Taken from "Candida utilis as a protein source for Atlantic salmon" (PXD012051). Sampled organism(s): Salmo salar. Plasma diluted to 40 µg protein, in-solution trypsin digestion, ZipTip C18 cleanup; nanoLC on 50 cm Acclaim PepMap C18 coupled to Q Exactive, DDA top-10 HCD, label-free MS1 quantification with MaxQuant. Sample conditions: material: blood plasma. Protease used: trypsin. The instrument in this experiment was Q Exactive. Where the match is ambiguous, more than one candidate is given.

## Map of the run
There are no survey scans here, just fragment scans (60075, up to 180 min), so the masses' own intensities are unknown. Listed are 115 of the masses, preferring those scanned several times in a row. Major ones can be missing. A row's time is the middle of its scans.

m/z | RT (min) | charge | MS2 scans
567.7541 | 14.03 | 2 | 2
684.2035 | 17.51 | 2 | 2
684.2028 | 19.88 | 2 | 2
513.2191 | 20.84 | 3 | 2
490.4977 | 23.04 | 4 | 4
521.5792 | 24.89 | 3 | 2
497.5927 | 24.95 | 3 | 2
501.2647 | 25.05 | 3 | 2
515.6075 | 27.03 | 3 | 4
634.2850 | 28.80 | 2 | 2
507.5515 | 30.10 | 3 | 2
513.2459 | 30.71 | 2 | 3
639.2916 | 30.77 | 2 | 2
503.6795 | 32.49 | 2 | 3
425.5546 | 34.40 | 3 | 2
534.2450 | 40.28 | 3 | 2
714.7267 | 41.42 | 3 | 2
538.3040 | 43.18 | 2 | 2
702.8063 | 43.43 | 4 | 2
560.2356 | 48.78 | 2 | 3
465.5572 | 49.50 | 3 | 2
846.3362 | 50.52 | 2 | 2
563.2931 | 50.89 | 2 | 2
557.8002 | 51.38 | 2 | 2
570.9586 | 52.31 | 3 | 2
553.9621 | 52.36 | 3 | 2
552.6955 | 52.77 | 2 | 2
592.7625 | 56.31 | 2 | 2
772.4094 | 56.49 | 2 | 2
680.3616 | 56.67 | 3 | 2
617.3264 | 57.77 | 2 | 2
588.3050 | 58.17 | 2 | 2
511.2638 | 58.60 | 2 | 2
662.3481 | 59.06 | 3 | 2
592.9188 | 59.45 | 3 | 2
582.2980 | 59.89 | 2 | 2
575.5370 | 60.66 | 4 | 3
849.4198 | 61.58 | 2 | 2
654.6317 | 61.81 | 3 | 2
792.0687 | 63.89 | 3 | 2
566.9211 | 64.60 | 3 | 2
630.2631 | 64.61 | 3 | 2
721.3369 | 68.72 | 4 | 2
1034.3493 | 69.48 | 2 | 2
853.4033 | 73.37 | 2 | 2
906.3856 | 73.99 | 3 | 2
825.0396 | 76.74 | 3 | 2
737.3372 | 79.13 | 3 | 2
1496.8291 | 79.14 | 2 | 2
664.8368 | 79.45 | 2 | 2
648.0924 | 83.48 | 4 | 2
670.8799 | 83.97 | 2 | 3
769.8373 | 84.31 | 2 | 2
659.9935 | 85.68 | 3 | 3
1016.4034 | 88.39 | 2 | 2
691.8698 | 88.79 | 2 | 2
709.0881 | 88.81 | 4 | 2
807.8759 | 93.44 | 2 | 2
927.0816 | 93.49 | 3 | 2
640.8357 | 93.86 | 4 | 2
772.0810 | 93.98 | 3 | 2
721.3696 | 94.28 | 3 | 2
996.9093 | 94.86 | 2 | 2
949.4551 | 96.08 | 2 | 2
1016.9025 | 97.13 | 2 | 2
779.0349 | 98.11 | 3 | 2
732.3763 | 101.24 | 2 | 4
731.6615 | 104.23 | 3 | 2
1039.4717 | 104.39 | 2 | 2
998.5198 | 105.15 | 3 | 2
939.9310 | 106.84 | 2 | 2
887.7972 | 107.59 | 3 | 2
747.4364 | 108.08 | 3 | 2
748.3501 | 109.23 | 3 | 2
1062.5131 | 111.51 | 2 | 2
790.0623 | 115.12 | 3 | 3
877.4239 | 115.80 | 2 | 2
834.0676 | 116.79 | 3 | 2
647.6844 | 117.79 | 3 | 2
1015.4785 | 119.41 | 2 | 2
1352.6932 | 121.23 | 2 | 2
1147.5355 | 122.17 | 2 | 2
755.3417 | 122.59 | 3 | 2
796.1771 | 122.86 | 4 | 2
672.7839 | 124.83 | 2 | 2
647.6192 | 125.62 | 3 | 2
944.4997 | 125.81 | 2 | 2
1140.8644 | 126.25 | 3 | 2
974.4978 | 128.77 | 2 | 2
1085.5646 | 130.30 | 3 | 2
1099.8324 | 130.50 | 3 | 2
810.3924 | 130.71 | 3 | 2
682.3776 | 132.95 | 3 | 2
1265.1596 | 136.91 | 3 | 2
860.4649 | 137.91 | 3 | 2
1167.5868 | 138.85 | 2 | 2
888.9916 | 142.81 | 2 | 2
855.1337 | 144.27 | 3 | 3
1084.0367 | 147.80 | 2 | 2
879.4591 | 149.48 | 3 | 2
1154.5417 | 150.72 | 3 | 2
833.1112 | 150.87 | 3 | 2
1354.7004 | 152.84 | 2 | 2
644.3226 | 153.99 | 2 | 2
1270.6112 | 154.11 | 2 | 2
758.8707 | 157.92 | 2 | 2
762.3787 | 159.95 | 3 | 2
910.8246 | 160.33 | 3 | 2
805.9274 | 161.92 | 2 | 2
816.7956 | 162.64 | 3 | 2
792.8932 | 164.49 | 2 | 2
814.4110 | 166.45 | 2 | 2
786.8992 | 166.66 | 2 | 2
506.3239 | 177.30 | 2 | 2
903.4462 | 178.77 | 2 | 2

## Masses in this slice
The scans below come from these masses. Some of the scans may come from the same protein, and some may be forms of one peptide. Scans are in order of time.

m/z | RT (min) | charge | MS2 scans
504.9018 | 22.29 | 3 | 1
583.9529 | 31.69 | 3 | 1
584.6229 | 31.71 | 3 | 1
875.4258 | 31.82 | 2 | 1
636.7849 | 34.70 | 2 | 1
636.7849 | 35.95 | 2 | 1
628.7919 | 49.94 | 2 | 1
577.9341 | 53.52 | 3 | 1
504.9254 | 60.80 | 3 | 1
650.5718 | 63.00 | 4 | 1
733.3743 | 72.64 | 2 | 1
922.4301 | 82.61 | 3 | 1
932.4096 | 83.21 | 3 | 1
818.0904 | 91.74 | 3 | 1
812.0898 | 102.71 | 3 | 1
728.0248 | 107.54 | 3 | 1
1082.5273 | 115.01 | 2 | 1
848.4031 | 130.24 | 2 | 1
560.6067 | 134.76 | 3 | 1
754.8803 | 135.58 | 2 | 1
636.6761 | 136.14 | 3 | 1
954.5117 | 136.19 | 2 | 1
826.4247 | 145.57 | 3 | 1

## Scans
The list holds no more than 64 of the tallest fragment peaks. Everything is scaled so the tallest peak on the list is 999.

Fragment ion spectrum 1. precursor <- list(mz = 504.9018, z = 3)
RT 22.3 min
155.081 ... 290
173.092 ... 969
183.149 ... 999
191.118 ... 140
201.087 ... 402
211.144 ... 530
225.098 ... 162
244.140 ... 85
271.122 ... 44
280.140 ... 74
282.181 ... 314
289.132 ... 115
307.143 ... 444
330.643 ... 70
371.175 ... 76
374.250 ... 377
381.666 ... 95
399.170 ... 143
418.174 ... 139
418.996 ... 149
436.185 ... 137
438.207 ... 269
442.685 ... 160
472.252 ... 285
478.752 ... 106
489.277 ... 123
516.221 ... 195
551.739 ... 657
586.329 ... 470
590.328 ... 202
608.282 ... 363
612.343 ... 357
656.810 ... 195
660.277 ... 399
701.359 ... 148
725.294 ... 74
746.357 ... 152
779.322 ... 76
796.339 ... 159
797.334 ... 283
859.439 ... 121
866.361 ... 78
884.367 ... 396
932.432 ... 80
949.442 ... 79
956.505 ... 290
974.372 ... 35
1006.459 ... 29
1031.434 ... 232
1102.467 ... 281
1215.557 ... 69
Annotation: y2 +C[Carbamidomethyl]K = 307.143, y3 +E = 436.185, y5 +SH = 660.277, y5++ = 330.643, y6 +H = 797.334, y6++ = 399.170, y7 +S = 884.367, y7++ = 442.685, y8 +F = 1031.434, y8++ = 516.221, y9 +A = 1102.467, y9++ = 551.739, y10 +L = 1215.557, y10++ = 608.282, y11++ +P = 656.810, y11+++ = 438.207, b2 +AE = 201.087, y2-H2O = 289.132, y3-H2O = 418.174, y6-H2O = 779.322, y7-H2O = 866.361, a2 = 173.092, int. PL-CO = 183.149, int. PL = 211.144, int. SH = 225.098, int. PLA = 282.181
Top candidate: AEPLAFSHSHEC[Carbamidomethyl]K (confidence 0.99)

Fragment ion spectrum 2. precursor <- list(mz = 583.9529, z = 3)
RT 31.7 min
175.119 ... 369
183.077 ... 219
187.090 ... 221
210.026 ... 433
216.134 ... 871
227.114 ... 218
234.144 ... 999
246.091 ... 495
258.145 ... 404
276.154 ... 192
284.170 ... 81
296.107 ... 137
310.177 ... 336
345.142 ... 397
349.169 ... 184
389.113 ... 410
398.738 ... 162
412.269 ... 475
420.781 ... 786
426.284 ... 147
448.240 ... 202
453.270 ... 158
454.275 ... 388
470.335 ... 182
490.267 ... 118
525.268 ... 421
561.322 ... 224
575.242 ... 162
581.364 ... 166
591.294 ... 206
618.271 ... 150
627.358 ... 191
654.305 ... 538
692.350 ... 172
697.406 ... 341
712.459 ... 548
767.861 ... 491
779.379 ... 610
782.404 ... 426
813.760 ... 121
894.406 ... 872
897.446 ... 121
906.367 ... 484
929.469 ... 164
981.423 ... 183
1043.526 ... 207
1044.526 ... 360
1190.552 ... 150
Annotation: y2 +YK = 310.177, y4 +NT = 525.268, y5 +E = 654.305, y6 +K = 782.404, y8 +FN = 1043.526, y12++ = 767.861, b2 +SK = 216.134, int. TEN = 345.142
Top candidate: SKTENFFNKENTYK (confidence 0.90)

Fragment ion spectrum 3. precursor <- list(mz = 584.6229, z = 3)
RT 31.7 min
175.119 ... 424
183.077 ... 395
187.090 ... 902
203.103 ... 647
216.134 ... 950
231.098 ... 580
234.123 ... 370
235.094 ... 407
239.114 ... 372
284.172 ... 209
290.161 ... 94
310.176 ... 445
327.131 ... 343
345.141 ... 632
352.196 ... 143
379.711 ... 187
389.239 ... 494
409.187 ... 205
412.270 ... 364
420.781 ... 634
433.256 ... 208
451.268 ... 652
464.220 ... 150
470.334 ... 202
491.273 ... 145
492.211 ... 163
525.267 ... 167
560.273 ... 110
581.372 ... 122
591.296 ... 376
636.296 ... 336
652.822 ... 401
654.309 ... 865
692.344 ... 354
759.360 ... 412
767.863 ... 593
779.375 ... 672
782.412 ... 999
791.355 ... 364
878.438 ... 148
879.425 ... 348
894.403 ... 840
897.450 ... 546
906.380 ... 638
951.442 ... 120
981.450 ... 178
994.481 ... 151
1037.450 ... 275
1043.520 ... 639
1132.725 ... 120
Annotation: y2 +YK = 310.176, y4 +NT = 525.267, y5 +E = 654.309, y6 +K = 782.412, y8 +FN = 1043.520, y10++ +NF = 652.822, y12++ +TE = 767.863, b2 +SK = 216.134, b5 +TEN = 560.273, y5-H2O = 636.296, y7-H2O = 878.438, y7-NH3 = 879.425, y12-NH3++ = 759.360, int. TEN-H2O = 327.131, int. TEN = 345.141, int. NFF = 409.187, int. TENF = 492.211
Top candidate: SKTENFFNKENTYK with an M+2 precursor (confidence 0.99)

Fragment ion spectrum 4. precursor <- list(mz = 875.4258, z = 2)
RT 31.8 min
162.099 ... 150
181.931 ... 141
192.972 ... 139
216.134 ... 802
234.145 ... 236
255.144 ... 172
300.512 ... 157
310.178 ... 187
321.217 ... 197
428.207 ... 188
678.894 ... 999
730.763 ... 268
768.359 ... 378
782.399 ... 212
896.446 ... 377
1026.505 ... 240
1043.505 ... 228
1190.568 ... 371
Same neutral mass as scan 2, in a different charge state and at about the same time. Recurring here: that scan's b2, y2, y6 and y8.
Annotation: y2 +YK = 310.178, y6 = 782.399, y7 +N = 896.446, y8 +F = 1043.505, y9 +F = 1190.568, b2 +SK = 216.134, y8-NH3 = 1026.505, b4-H2O = 428.207
Top candidate: SKTENFFNKENTYK (confidence 0.90)

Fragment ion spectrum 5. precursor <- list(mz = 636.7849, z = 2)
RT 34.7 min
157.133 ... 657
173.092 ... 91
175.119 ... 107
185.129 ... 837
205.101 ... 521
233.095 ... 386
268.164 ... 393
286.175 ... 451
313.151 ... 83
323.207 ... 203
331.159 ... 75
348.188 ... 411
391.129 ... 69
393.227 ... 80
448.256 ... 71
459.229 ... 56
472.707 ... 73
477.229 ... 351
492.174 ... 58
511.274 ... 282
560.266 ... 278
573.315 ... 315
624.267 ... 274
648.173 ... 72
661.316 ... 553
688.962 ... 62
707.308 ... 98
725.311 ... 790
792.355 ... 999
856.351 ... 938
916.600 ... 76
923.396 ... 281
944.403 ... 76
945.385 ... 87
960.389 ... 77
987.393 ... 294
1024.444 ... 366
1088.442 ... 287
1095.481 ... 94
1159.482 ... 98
Annotation: y3 +NSK = 348.188, y4 +E = 477.229, y5 +M[Oxidation] = 624.267, y6 +T = 725.311, y7 +M = 856.351, y8 +M = 987.393, y9 +T = 1088.442, y10 +A = 1159.482, b2 +IA = 185.129, b3 +T = 286.175, y3-NH3 = 331.159, y5-CH4SO = 560.266, y6-CH4SO = 661.316, y6-H2O = 707.308, y7-CH4SO = 792.355, y8-CH4SO = 923.396, y9-CH4SO = 1024.444, y10-CH4SO = 1095.481, b3-H2O = 268.164, a2 = 157.133, int. AT = 173.092, int. TM-CO = 205.101, int. TM = 233.095, int. M[Oxidation]EN = 391.129, int. TM[Oxidation]EN = 492.174
Top candidate: IATMMTM[Oxidation]ENSK (confidence 0.99)

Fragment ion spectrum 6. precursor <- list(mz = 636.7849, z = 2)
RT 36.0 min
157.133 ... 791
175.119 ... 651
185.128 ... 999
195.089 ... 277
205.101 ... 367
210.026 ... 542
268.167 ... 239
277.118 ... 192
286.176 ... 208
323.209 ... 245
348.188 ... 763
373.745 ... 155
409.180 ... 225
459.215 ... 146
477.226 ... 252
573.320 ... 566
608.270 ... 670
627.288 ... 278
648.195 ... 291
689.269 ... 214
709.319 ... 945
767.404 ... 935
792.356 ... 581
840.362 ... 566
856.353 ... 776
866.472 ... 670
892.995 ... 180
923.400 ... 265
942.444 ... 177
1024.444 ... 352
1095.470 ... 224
The same precursor as scan 5. A modification may sit on another residue here, which would move the fragments between the two sites. Shared peaks include scan 5's b2, b3, y3, y4 and y7.
Annotation: y3 +NSK = 348.188, y4 +E = 477.226, y5 +M = 608.270, y6 +T = 709.319, y7 +M[Oxidation] = 856.353, b2 +IA = 185.128, b3 +T = 286.176, y4-H2O = 459.215, y7-CH4SO = 792.356, y8-CH4SO = 923.400, y9-CH4SO = 1024.444, b3-H2O = 268.167, a2 = 157.133
Top candidate: IATMM[Oxidation]TMENSK (confidence 0.55); IATM[Oxidation]MTMENSK (confidence 0.45)
Same sequence; the site is what is uncertain.

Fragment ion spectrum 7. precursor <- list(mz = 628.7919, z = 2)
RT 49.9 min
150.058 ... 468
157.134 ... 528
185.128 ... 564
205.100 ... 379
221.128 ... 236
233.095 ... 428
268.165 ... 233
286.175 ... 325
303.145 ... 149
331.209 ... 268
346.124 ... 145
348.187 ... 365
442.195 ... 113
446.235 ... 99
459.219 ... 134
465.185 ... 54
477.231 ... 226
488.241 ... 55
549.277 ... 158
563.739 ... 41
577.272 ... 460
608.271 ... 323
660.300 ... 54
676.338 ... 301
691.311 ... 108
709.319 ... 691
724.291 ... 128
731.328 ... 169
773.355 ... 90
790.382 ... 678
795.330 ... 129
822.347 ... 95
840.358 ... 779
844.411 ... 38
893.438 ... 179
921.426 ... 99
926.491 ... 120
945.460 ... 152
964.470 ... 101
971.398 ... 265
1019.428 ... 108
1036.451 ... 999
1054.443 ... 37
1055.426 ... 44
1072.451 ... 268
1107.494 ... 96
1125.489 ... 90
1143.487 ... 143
Relative to scan 5, this peptide measures about 15.99 Da lighter. Recurring here: scan 5's b2, b3, y3 and y4. Shifted by that mass: that scan's y5 to 608.271, y6 to 709.319, y7 to 840.358, y8 to 971.398, y9 to 1072.451.
Annotation: y3 +NSK = 348.187, y4 +E = 477.231, y5 +M = 608.271, y6 +T = 709.319, y7 +M = 840.358, y8 +M = 971.398, y9 +T = 1072.451, y10 +A = 1143.487, b2 +IA = 185.128, b3 +T = 286.175, y4-H2O = 459.219, y6-H2O = 691.311, y7-H2O = 822.347, y9-H2O = 1054.443, y9-NH3 = 1055.426, b3-H2O = 268.165, a2 = 157.134, int. TM-CO = 205.100, int. TM = 233.095, int. TMMT = 465.185
Top candidate: IATMMTMENSK (confidence 0.90)

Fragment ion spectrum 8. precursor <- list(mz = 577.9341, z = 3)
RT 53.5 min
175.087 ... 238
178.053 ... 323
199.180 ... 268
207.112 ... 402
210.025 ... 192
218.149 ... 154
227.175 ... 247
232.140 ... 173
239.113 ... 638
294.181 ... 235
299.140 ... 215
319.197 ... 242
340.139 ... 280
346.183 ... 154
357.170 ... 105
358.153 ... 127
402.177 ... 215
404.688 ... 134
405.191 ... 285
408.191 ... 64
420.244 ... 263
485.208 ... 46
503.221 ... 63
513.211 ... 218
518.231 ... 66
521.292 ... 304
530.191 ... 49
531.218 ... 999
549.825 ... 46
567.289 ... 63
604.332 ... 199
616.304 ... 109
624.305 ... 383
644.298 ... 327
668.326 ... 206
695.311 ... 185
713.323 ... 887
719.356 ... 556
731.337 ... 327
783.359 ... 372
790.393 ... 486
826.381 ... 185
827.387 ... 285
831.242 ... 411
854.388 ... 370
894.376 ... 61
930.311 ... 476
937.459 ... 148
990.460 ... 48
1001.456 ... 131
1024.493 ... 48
Annotation: y2 +AK = 218.149, y3 +T = 319.197, y4 +T = 420.244, y5 +T = 521.292, y6 +M[Oxidation] = 668.326, y7 +D = 783.359, y8 +A = 854.388, y9 +F = 1001.456, b2 +HT = 239.113, b3 +Y = 402.177, b4 +E = 531.218, b5 +I = 644.298, b6 +S = 731.337, y6-CH4SO = 604.332, y7-CH4SO = 719.356, y8-CH4SO = 790.393, y9-CH4SO = 937.459, y10-CH4SO = 1024.493, b4-H2O = 513.211, b6-H2O = 713.323, b6-H2O++ = 357.170, a4 = 503.221, a5 = 616.304
Top candidate: HTYEISFADM[Oxidation]TTTAK (confidence 0.99)

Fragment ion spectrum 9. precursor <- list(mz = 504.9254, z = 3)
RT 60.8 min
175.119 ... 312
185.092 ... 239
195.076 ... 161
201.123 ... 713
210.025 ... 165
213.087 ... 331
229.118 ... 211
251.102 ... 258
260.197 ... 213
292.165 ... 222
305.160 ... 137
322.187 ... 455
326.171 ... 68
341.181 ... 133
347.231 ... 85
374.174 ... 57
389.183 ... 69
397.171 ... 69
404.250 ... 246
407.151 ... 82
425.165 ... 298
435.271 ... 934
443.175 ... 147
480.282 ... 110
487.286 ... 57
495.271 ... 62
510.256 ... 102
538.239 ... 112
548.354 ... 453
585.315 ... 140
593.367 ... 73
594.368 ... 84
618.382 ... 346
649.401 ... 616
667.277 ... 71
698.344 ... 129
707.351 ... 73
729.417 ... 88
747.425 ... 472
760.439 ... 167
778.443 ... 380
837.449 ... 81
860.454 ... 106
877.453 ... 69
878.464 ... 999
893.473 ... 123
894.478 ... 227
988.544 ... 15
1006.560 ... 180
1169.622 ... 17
Annotation: y2 +LK = 260.197, y3 +S = 347.231, y4 +G = 404.250, y6 +LT = 618.382, y7 +E = 747.425, y8 +M = 878.464, y9 +K = 1006.560, y10 +Y = 1169.622, y10++ = 585.315, y12++ +ED = 707.351, b2 +VE = 229.118, y5-H2O = 487.286, y7-H2O = 729.417, y8-H2O = 860.454, y9-H2O = 988.544, y9-NH3++ = 495.271, y12-H2O++ = 698.344, a2 = 201.123, int. MEL = 374.174, int. KME = 389.183
Top candidate: VEDYKMELTGSLK (confidence 0.99)

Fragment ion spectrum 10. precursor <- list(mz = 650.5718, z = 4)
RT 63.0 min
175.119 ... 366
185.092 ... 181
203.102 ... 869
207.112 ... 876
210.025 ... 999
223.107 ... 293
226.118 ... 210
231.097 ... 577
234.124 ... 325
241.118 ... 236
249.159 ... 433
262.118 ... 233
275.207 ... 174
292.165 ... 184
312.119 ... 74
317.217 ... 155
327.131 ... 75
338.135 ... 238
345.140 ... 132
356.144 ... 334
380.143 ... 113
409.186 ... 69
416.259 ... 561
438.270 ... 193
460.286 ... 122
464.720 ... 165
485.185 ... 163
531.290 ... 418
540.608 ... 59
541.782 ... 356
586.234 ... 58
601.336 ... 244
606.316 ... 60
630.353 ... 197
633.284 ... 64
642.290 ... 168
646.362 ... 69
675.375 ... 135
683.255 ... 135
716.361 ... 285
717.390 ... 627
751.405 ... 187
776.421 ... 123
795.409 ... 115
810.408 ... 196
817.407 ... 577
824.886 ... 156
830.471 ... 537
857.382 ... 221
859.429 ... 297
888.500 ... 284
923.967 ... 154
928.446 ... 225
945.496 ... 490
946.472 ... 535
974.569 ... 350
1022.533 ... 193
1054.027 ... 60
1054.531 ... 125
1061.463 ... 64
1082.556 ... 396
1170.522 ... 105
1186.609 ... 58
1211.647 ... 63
Annotation: y1 +R = 175.119, y3 +IQ = 416.259, y4 +D = 531.290, y5 +V = 630.353, y6 +S = 717.390, y7 +I = 830.471, y8 +D = 945.496, y9 +H = 1082.556, y9++ = 541.782, y14++ = 859.429, y17++ +FNK = 1054.027, b2 +TE = 231.097, b3 +N = 345.140, b3-H2O = 327.131, a2 = 203.102, int. NFF = 409.186, y17++ isotope = 1054.531
Top candidate: TENFFNKENTYKHDISVDIQR with an M+1 precursor (confidence 0.95)

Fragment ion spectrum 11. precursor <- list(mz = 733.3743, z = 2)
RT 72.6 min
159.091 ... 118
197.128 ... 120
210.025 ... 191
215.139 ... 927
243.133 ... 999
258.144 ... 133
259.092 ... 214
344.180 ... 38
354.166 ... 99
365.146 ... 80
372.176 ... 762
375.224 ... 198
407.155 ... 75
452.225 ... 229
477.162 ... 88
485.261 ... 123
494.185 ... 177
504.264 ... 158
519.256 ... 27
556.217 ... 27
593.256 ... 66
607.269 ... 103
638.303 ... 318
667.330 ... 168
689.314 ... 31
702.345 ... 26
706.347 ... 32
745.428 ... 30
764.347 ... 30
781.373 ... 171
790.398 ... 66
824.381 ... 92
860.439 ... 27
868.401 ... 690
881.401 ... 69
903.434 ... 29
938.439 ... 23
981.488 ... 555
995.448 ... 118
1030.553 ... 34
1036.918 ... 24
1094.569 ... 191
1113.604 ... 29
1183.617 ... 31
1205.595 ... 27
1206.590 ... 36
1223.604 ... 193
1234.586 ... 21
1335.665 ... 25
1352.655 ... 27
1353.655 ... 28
Annotation: y3 +VEK = 375.224, y4 +E = 504.264, y5 +Y = 667.330, y6 +N = 781.373, y7 +S = 868.401, y8 +L = 981.488, y9 +I = 1094.569, y10 +E = 1223.604, y11 +E = 1352.655, b2 +IE = 243.133, b3 +E = 372.176, b4 +I = 485.261, y2-H2O = 258.144, y6-NH3 = 764.347, y10-H2O = 1205.595, y10-NH3 = 1206.590, b3-H2O = 354.166, a2 = 215.139, a3 = 344.180, int. EE = 259.092, int. SNY = 365.146, int. NYE = 407.155, int. SNYE = 494.185, y11 isotope = 1353.655
Top candidate: IEEILSNYEVEK (confidence 0.99)

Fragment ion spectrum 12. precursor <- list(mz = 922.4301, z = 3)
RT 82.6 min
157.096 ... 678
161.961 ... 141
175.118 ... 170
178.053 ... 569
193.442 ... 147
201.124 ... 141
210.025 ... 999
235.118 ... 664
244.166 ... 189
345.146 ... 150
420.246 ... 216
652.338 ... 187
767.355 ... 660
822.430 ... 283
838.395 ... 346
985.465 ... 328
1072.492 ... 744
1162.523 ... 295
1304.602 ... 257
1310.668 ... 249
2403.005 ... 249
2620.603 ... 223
Annotation: y4 = 420.246, y6 +MT = 652.338, y7 +D = 767.355, y8 +A = 838.395, y9 +F = 985.465, y10 +S = 1072.492, y23++ = 1304.602, b2 +GV = 157.096, y2-NH3 = 201.124
Top candidate: GVSSEEANFKHTYEISFADMTTTAK with an M+1 precursor (confidence 0.90)

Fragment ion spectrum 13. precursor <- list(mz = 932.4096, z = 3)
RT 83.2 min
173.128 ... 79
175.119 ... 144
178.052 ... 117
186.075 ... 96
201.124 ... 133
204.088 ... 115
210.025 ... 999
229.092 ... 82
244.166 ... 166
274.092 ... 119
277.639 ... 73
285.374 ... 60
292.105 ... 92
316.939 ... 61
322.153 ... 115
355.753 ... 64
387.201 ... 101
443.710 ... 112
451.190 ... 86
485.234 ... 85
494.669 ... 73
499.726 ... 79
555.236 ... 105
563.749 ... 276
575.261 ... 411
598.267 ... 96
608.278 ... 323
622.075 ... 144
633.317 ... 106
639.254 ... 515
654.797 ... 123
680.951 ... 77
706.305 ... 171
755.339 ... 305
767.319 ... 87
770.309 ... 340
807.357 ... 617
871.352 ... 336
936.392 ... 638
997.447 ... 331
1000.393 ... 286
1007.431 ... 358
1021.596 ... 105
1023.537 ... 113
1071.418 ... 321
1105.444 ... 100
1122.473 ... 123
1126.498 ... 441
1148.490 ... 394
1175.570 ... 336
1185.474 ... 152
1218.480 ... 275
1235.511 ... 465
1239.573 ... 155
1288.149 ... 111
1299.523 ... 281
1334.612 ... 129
Annotation: y1 +R = 175.119, y2 +M[Oxidation] = 322.153, y3 +E = 451.190, y5 +GM = 639.254, y6 +M = 770.309, y7 +T = 871.352, y8 +E = 1000.393, y9 +A = 1071.418, y10 +N = 1185.474, y11 +N = 1299.523, b5 = 608.278, b6 +F = 755.339, b8 +NQ = 997.447, b9 +E = 1126.498, b9++ = 563.749, b10 +L = 1239.573, y3-CH4SO = 387.201, y5-CH4SO = 575.261, y6-CH4SO = 706.305, y8-CH4SO = 936.392, y9-CH4SO = 1007.431, y11-CH4SO = 1235.511, b9-NH3++ = 555.236, b11-H2O++ = 654.797, int. NQEL = 485.234
Top candidate: LNNHEFNQELSAVNNAETMGMEM[Oxidation]R (confidence 0.90); LNNHEFNQELSAVNNAETMGM[Oxidation]EMR (confidence 0.05)
Same sequence; the site is what is uncertain.

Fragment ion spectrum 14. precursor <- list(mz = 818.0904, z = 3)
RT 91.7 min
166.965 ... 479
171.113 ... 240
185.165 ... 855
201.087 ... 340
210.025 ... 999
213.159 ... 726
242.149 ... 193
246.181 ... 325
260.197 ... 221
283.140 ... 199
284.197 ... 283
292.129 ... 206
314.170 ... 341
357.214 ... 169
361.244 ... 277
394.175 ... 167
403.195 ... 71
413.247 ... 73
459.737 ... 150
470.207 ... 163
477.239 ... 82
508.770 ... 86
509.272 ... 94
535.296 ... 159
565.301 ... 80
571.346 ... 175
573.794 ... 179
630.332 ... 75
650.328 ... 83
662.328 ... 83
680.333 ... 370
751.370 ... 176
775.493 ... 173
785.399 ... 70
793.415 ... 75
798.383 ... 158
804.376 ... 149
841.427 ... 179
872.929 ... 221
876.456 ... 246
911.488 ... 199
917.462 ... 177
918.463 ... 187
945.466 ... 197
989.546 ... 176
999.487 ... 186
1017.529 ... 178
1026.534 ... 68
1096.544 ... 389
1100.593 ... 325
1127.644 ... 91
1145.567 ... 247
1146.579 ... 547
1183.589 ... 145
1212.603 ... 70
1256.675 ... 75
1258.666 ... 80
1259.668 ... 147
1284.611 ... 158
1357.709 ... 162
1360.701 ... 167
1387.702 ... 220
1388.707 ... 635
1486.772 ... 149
Annotation: y2 +LK = 260.197, y3 +T = 361.244, y7 = 775.493, y10 +NTH = 1127.644, y11 +E = 1256.675, y13 +ET = 1486.772, b2 +LV = 213.159, b3 +A = 284.197, y15-NH3++ = 872.929, a2 = 185.165, int. AEL = 314.170
Top candidate: LVAELYQM[Oxidation]ETENTHSLTLTLK with an M+2 precursor (confidence 0.99)

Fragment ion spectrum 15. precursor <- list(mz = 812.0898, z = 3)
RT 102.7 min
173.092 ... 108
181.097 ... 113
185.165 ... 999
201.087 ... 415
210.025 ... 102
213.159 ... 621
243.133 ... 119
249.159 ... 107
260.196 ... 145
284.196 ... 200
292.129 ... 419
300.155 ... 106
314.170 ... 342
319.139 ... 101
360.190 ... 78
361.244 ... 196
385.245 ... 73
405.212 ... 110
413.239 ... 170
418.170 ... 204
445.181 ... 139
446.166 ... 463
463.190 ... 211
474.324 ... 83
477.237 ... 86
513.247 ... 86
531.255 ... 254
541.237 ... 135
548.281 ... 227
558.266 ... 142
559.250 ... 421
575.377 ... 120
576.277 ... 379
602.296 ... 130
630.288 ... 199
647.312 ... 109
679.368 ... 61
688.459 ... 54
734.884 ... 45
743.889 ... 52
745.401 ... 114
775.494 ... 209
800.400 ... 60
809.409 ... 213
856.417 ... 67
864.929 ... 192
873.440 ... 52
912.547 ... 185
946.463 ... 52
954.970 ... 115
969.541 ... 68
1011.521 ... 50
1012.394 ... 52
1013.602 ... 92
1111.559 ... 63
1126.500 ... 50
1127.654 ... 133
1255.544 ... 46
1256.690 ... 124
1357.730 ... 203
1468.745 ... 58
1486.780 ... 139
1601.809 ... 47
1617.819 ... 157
Annotation: y2 +LK = 260.196, y3 +T = 361.244, y4 +L = 474.324, y5 +T = 575.377, y6 +L = 688.459, y7 +S = 775.494, y8 +H = 912.547, y9 +T = 1013.602, y10 +N = 1127.654, y11 +E = 1256.690, y12 +T = 1357.730, y12++ = 679.368, y13 +E = 1486.780, y13++ = 743.889, y14 +M = 1617.819, y14++ = 809.409, y15++ +Q = 873.440, y16++ +Y = 954.970, y17++ +L = 1011.521, y19++ +AE = 1111.559, b2 +LV = 213.159, b3 +A = 284.196, b4 +E = 413.239, y13-H2O = 1468.745, y13-H2O++ = 734.884, y14-H2O++ = 800.400, y15-NH3++ = 864.929, y16-NH3++ = 946.463, a2 = 185.165, a4 = 385.245, int. AE-CO = 173.092, int. AE = 201.087, int. EL = 243.133, int. YQ = 292.129, int. VAE = 300.155, int. AEL = 314.170, int. LYQ = 405.212, int. AELY = 477.237
Top candidate: LVAELYQMETENTHSLTLTLK (confidence 0.99)

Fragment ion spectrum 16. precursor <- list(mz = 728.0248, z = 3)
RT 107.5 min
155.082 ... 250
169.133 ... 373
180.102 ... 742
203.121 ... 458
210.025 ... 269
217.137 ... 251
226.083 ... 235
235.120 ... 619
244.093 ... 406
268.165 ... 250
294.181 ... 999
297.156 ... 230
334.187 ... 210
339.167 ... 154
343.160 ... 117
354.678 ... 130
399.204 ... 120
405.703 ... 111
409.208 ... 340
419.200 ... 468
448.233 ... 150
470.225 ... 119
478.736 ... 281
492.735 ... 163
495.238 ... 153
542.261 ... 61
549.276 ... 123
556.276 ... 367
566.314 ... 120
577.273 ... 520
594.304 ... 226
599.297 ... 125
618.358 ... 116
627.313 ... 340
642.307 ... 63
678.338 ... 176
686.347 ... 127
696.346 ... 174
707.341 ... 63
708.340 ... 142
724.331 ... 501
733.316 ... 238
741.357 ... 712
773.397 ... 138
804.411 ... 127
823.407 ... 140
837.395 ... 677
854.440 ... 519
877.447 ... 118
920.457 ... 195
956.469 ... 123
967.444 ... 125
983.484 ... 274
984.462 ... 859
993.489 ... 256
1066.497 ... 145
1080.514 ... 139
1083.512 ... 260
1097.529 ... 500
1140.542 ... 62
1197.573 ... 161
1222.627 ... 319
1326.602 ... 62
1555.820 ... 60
Annotation: y2 +FK = 294.181, y3 +D = 409.208, y4 +F = 556.276, y5 +A = 627.313, y6 +N = 741.357, y7 +L = 854.440, y8 +E = 983.484, y9 +N = 1097.529, b4 = 495.238, b5 +V = 594.304, b6++ +N = 354.678, b7 +E = 837.395, b7++ = 419.200, b8 +F = 984.462, b8++ = 492.735, b10 +VN = 1197.573, b10++ = 599.297, b11 +E = 1326.602, y6-NH3 = 724.331, b7-CH4SO = 773.397, b8-CH4SO = 920.457, b8-NH3 = 967.444, b9-NH3 = 1066.497, a5 = 566.314, a8 = 956.469, int. NE-H2O = 226.083, int. PH = 235.120, int. NE = 244.093, int. PHV = 334.187, int. VNE = 343.160, int. PHVN = 448.233, int. PHVNE = 577.273
Top candidate: IM[Oxidation]PHVNEFVNELNAFDFK with an M+2 precursor (confidence 0.80); IMPH[Oxidation]VNEFVNELNAFDFK with an M+2 precursor (confidence 0.10); IMP[Oxidation]HVNEFVNELNAFDFK with an M+2 precursor (confidence 0.05)
Same sequence; the site is what is uncertain.

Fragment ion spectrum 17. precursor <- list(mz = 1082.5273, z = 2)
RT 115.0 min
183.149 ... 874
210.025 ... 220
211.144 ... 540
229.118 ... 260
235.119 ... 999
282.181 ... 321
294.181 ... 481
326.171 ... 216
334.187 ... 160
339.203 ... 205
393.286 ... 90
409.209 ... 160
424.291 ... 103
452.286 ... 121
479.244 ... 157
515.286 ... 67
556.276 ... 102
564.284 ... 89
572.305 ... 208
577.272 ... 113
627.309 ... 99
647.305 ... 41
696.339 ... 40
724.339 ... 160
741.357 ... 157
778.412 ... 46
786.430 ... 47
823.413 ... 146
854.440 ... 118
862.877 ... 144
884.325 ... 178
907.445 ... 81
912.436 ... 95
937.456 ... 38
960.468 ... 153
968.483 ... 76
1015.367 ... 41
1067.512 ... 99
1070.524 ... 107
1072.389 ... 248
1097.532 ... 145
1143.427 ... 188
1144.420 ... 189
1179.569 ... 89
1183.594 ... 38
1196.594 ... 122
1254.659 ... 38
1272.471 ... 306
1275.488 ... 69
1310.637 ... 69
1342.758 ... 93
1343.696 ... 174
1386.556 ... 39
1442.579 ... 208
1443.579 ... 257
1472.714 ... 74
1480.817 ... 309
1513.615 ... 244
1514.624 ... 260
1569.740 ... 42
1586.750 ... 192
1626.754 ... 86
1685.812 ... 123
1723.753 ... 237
Annotation: y2 +FK = 294.181, y3 +D = 409.209, y4 +F = 556.276, y5 +A = 627.309, y6 +N = 741.357, y7 +L = 854.440, y9 +NE = 1097.532, y10 +V = 1196.594, y12 +EF = 1472.714, y13 +N = 1586.750, y14 +V = 1685.812, y16++ +PH = 960.468, b4 = 479.244, y6-NH3 = 724.339, y10-NH3 = 1179.569, y13-NH3 = 1569.740, b11-NH3++ = 647.305, int. PHV = 334.187, int. PHVNE = 577.272
Top candidate: IMPHVNEFVNELNAFDFK (confidence 0.99)

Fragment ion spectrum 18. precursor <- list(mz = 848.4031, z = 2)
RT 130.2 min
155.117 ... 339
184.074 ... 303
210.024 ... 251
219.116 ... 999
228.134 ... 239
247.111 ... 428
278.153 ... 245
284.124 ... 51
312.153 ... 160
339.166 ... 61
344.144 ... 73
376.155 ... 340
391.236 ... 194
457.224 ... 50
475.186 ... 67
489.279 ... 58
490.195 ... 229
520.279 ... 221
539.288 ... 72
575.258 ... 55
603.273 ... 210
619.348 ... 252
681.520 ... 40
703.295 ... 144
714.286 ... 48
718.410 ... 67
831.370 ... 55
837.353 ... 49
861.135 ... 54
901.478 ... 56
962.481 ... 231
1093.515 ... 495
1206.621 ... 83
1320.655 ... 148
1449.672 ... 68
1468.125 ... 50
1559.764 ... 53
Annotation: y2 +MK = 278.153, y3 +I = 391.236, y4 +E = 520.279, y5 +V = 619.348, y6 +V = 718.410, y8 +DE = 962.481, y9 +M = 1093.515, y10 +I = 1206.621, y11 +N = 1320.655, y12 +E = 1449.672, b2 +M[Oxidation]V = 247.111, b3 +E = 376.155, b4 +N = 490.195, b5 +I = 603.273, b3-CH4SO = 312.153, a2 = 219.116, int. NI = 228.134, int. DEV = 344.144, int. MDEV = 475.186
Top candidate: M[Oxidation]VENIMDEVVEIMK (confidence 0.99)

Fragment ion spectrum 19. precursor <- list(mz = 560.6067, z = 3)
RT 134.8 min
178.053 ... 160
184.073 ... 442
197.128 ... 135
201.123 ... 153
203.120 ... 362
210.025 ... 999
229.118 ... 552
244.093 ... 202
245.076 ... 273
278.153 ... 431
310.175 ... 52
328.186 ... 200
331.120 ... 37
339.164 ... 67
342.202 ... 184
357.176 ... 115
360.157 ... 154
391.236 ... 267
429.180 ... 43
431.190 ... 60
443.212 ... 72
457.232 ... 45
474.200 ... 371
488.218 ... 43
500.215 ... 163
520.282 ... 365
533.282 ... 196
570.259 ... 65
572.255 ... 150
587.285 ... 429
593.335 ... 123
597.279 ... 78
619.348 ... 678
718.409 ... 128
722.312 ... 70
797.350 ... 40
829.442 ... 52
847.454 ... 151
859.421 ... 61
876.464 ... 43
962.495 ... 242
Compared with scan 18, this peptide measures about 15.99 Da lighter. Recurring here: scan 18's y2, y3, y4, y5, y6 and y8. Shifted by that mass: that scan's b3 to 360.157, b4 to 474.200, b5 to 587.285.
Annotation: y2 +MK = 278.153, y3 +I = 391.236, y4 +E = 520.282, y5 +V = 619.348, y5++ = 310.175, y6 +V = 718.409, y7 +E = 847.454, y8 +D = 962.495, b3 +MVE = 360.157, b4 +N = 474.200, b5 +I = 587.285, y7-H2O = 829.442, b5-NH3 = 570.259, a2 = 203.120, int. VE-CO = 201.123, int. VE = 229.118, int. EN = 244.093, int. DE = 245.076, int. EVV = 328.186, int. ENI-H2O = 339.164, int. VEI = 342.202, int. ENI = 357.176, int. DEVV = 443.212, int. ENIM = 488.218
Top candidate: MVENIMDEVVEIMK (confidence 0.99)

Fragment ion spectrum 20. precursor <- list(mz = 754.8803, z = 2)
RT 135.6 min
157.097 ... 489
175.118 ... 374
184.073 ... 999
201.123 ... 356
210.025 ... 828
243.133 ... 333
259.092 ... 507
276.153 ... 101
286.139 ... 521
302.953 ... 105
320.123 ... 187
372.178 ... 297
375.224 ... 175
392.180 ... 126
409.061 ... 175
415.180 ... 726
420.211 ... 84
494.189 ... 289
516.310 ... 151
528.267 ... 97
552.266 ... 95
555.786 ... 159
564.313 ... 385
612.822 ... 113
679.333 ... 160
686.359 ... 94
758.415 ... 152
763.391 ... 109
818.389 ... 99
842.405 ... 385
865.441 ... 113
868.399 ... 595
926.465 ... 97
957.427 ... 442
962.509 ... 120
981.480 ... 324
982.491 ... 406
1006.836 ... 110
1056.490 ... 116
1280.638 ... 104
Against scan 11, this peptide measures about 43.01 Da heavier. Shared peaks include that scan's y3, y7 and y8. Shifted by that mass: that scan's b2 to 286.139, b3 to 415.180, b4 to 528.267.
Annotation: y2 +EK = 276.153, y3 +V = 375.224, y7 = 868.399, y8 +L = 981.480, b1 +[Carbamyl]-I = 157.097, b2 +E = 286.139, b3 +E = 415.180, b4 +I = 528.267, int. EEI = 372.178, int. YEV = 392.180, int. SNYE = 494.189
Top candidate: [Carbamyl]-IEEILSNYEVEK (confidence 0.85); other (confidence 0.15)

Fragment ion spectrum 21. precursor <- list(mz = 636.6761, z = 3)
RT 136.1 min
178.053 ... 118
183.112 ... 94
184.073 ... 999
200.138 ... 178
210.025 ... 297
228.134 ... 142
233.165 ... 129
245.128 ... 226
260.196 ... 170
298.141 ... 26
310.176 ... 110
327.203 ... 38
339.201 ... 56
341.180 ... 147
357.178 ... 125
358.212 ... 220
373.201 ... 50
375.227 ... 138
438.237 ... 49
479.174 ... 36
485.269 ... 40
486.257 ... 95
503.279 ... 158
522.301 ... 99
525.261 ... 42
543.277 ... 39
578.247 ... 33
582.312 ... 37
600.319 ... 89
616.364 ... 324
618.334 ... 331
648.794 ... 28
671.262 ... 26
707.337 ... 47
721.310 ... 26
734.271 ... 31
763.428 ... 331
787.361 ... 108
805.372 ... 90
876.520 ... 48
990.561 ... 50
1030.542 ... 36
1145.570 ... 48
Annotation: y2 +LK = 260.196, y3 +D = 375.227, y4 +Q = 503.279, y5 +I = 616.364, y6 +F = 763.428, y7 +L = 876.520, y8 +N = 990.561, b2 +QV = 228.134, b3 +V = 327.203, b5 +ES = 543.277, b7 +FD = 805.372, b10 +INL = 1145.570, y4-H2O = 485.269, y4-NH3 = 486.257, b3-NH3 = 310.176, b4-H2O = 438.237, b5-H2O = 525.261, b7-H2O = 787.361, a2 = 200.138, int. IQD = 357.178, int. ESFD = 479.174
Top candidate: QVVESFDINLFIQDLK (confidence 0.99)

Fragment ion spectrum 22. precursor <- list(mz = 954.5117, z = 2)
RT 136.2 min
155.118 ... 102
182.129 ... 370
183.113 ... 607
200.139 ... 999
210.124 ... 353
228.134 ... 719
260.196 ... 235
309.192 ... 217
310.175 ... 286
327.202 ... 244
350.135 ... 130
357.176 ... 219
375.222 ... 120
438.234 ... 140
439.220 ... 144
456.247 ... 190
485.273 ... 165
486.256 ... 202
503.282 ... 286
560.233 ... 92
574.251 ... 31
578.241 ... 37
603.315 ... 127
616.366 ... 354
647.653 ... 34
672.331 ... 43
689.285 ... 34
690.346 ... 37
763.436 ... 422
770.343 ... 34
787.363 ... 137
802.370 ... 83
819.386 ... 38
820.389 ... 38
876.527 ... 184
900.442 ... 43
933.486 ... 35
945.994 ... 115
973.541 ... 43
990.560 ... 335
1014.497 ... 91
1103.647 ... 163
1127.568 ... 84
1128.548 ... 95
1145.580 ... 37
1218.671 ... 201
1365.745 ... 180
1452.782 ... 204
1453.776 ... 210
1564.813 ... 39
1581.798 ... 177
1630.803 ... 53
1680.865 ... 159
The same neutral mass as scan 21, at another charge and at about the same time. Recurring here: scan 21's b10, y2, y3, y4, y5, y6, y7 and y8.
Annotation: y2 +LK = 260.196, y3 +D = 375.222, y4 +Q = 503.282, y5 +I = 616.366, y6 +F = 763.436, y7 +L = 876.527, y8 +N = 990.560, y9 +I = 1103.647, y10 +D = 1218.671, y11 +F = 1365.745, y12 +S = 1452.782, y13 +E = 1581.798, y14 +V = 1680.865, b2 +QV = 228.134, b3 +V = 327.202, b4 +E = 456.247, b6 +SF = 690.346, b10 = 1145.580, y4-H2O = 485.273, y4-NH3 = 486.256, y8-NH3 = 973.541, b2-H2O = 210.124, b3-H2O = 309.192, b3-NH3 = 310.175, b4-H2O = 438.234, b4-NH3 = 439.220, b6-H2O = 672.331, b7-H2O = 787.363, b8-H2O = 900.442, b9-H2O = 1014.497, b10-H2O = 1127.568, b10-NH3 = 1128.548, b14-H2O = 1630.803, a2 = 200.139, p-NH3++ = 945.994, int. SFD = 350.135, int. IQD = 357.176, y12 isotope = 1453.776
Top candidate: QVVESFDINLFIQDLK (confidence 0.99)

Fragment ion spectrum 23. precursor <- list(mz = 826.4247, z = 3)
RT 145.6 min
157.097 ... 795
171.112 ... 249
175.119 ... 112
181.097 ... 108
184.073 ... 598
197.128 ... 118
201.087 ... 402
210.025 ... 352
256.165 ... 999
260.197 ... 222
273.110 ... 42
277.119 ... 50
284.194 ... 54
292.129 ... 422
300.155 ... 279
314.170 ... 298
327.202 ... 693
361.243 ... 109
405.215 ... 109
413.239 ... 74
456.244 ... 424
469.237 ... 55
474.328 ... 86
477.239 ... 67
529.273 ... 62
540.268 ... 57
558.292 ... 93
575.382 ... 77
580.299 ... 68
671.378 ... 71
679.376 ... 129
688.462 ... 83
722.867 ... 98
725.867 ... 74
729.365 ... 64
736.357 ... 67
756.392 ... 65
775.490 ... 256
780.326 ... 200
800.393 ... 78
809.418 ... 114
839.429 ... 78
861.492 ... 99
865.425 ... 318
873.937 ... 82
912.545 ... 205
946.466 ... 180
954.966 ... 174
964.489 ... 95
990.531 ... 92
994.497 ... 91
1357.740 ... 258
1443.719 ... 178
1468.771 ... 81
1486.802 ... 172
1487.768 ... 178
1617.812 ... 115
Against scan 15, this peptide measures about 43.00 Da heavier. Shared peaks include scan 15's y6, y7, y8, y12, y12++, y14, y14++ and y16++. Moved by the same mass: scan 15's b2 to 256.165, b3 to 327.202, b4 to 456.244.
Annotation: y2 +LK = 260.197, y3 +T = 361.243, y4 +L = 474.328, y5 +T = 575.382, y6 +L = 688.462, y7 +S = 775.490, y8 +H = 912.545, y12 = 1357.740, y12++ = 679.376, y14 +ME = 1617.812, y14++ = 809.418, y16++ +YQ = 954.966, b1 +[Carbamyl]-L = 157.097, b2 +V = 256.165, b3 +A = 327.202, b4 +E = 456.244, y13-H2O = 1468.771, y14-H2O++ = 800.393, y16-NH3++ = 946.466, int. VA = 171.112, int. AE = 201.087, int. YQ = 292.129, int. VAE = 300.155, int. AEL = 314.170, int. LYQ = 405.215, int. VAEL = 413.239
Top candidate: [Carbamyl]-LVAELYQMETENTHSLTLTLK (confidence 0.90)

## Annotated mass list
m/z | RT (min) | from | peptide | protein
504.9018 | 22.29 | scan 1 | AEPLAFSHSHEC[Carbamidomethyl]K | Apolipoprotein B-100 (A0A1S3M854)
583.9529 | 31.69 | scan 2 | SKTENFFNKENTYK | Apolipoprotein B-100 (A0A1S3M854)
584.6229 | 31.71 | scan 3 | SKTENFFNKENTYK with an M+2 precursor | Apolipoprotein B-100 (A0A1S3M854)
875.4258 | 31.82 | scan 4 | SKTENFFNKENTYK | Apolipoprotein B-100 (A0A1S3M854)
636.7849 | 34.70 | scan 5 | IATMMTM[Oxidation]ENSK | Apolipoprotein B-100 (A0A1S3M854)
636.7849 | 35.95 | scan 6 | IATMM[Oxidation]TMENSK (site uncertain) | Apolipoprotein B-100 (A0A1S3M854)
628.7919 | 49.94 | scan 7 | IATMMTMENSK | Apolipoprotein B-100 (A0A1S3M854)
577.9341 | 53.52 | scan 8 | HTYEISFADM[Oxidation]TTTAK | Apolipoprotein B-100 (A0A1S3M854)
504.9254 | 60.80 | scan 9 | VEDYKMELTGSLK | Apolipoprotein B-100 (A0A1S3M854)
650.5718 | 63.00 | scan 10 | TENFFNKENTYKHDISVDIQR with an M+1 precursor | Apolipoprotein B-100 (A0A1S3M854)
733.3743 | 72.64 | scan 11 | IEEILSNYEVEK | Apolipoprotein B-100 (A0A1S3M854)
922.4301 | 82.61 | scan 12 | GVSSEEANFKHTYEISFADMTTTAK with an M+1 precursor | Apolipoprotein B-100 (A0A1S3M854)
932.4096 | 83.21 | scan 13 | LNNHEFNQELSAVNNAETMGMEM[Oxidation]R (site uncertain) | Apolipoprotein B-100 (A0A1S3M854)
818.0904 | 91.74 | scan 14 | LVAELYQM[Oxidation]ETENTHSLTLTLK with an M+2 precursor | Apolipoprotein B-100 (A0A1S3M854)
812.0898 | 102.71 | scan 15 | LVAELYQMETENTHSLTLTLK | Apolipoprotein B-100 (A0A1S3M854)
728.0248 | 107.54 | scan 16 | IM[Oxidation]PHVNEFVNELNAFDFK with an M+2 precursor (site uncertain) | Apolipoprotein B-100 (A0A1S3M854)
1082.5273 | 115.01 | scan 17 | IMPHVNEFVNELNAFDFK | Apolipoprotein B-100 (A0A1S3M854)
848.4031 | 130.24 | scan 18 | M[Oxidation]VENIMDEVVEIMK | Apolipoprotein B-100 (A0A1S3M854)
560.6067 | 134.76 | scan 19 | MVENIMDEVVEIMK | Apolipoprotein B-100 (A0A1S3M854)
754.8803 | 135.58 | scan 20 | [Carbamyl]-IEEILSNYEVEK | Apolipoprotein B-100 (A0A1S3M854)
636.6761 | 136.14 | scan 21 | QVVESFDINLFIQDLK | Apolipoprotein B-100 (A0A1S3M854)
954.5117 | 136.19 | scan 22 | QVVESFDINLFIQDLK | Apolipoprotein B-100 (A0A1S3M854)
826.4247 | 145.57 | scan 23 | [Carbamyl]-LVAELYQMETENTHSLTLTLK | Apolipoprotein B-100 (A0A1S3M854)

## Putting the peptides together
- Scans 1, 2, 3, 4, 5, 6, 7, 8, 9, 10, 11, 12, 13, 14, 15, 16, 17, 18, 19, 20, 21, 22 and 23: 13 peptides of Apolipoprotein B-100 (LOC106571178, A0A1S3M854). These scans cover residues 1723-1743, 1749-1771, 1797-1834, 1917-1929, 1969-1992, 2043-2053, 2078-2093, 2146-2171 and 2198-2215 of its 3313 residues.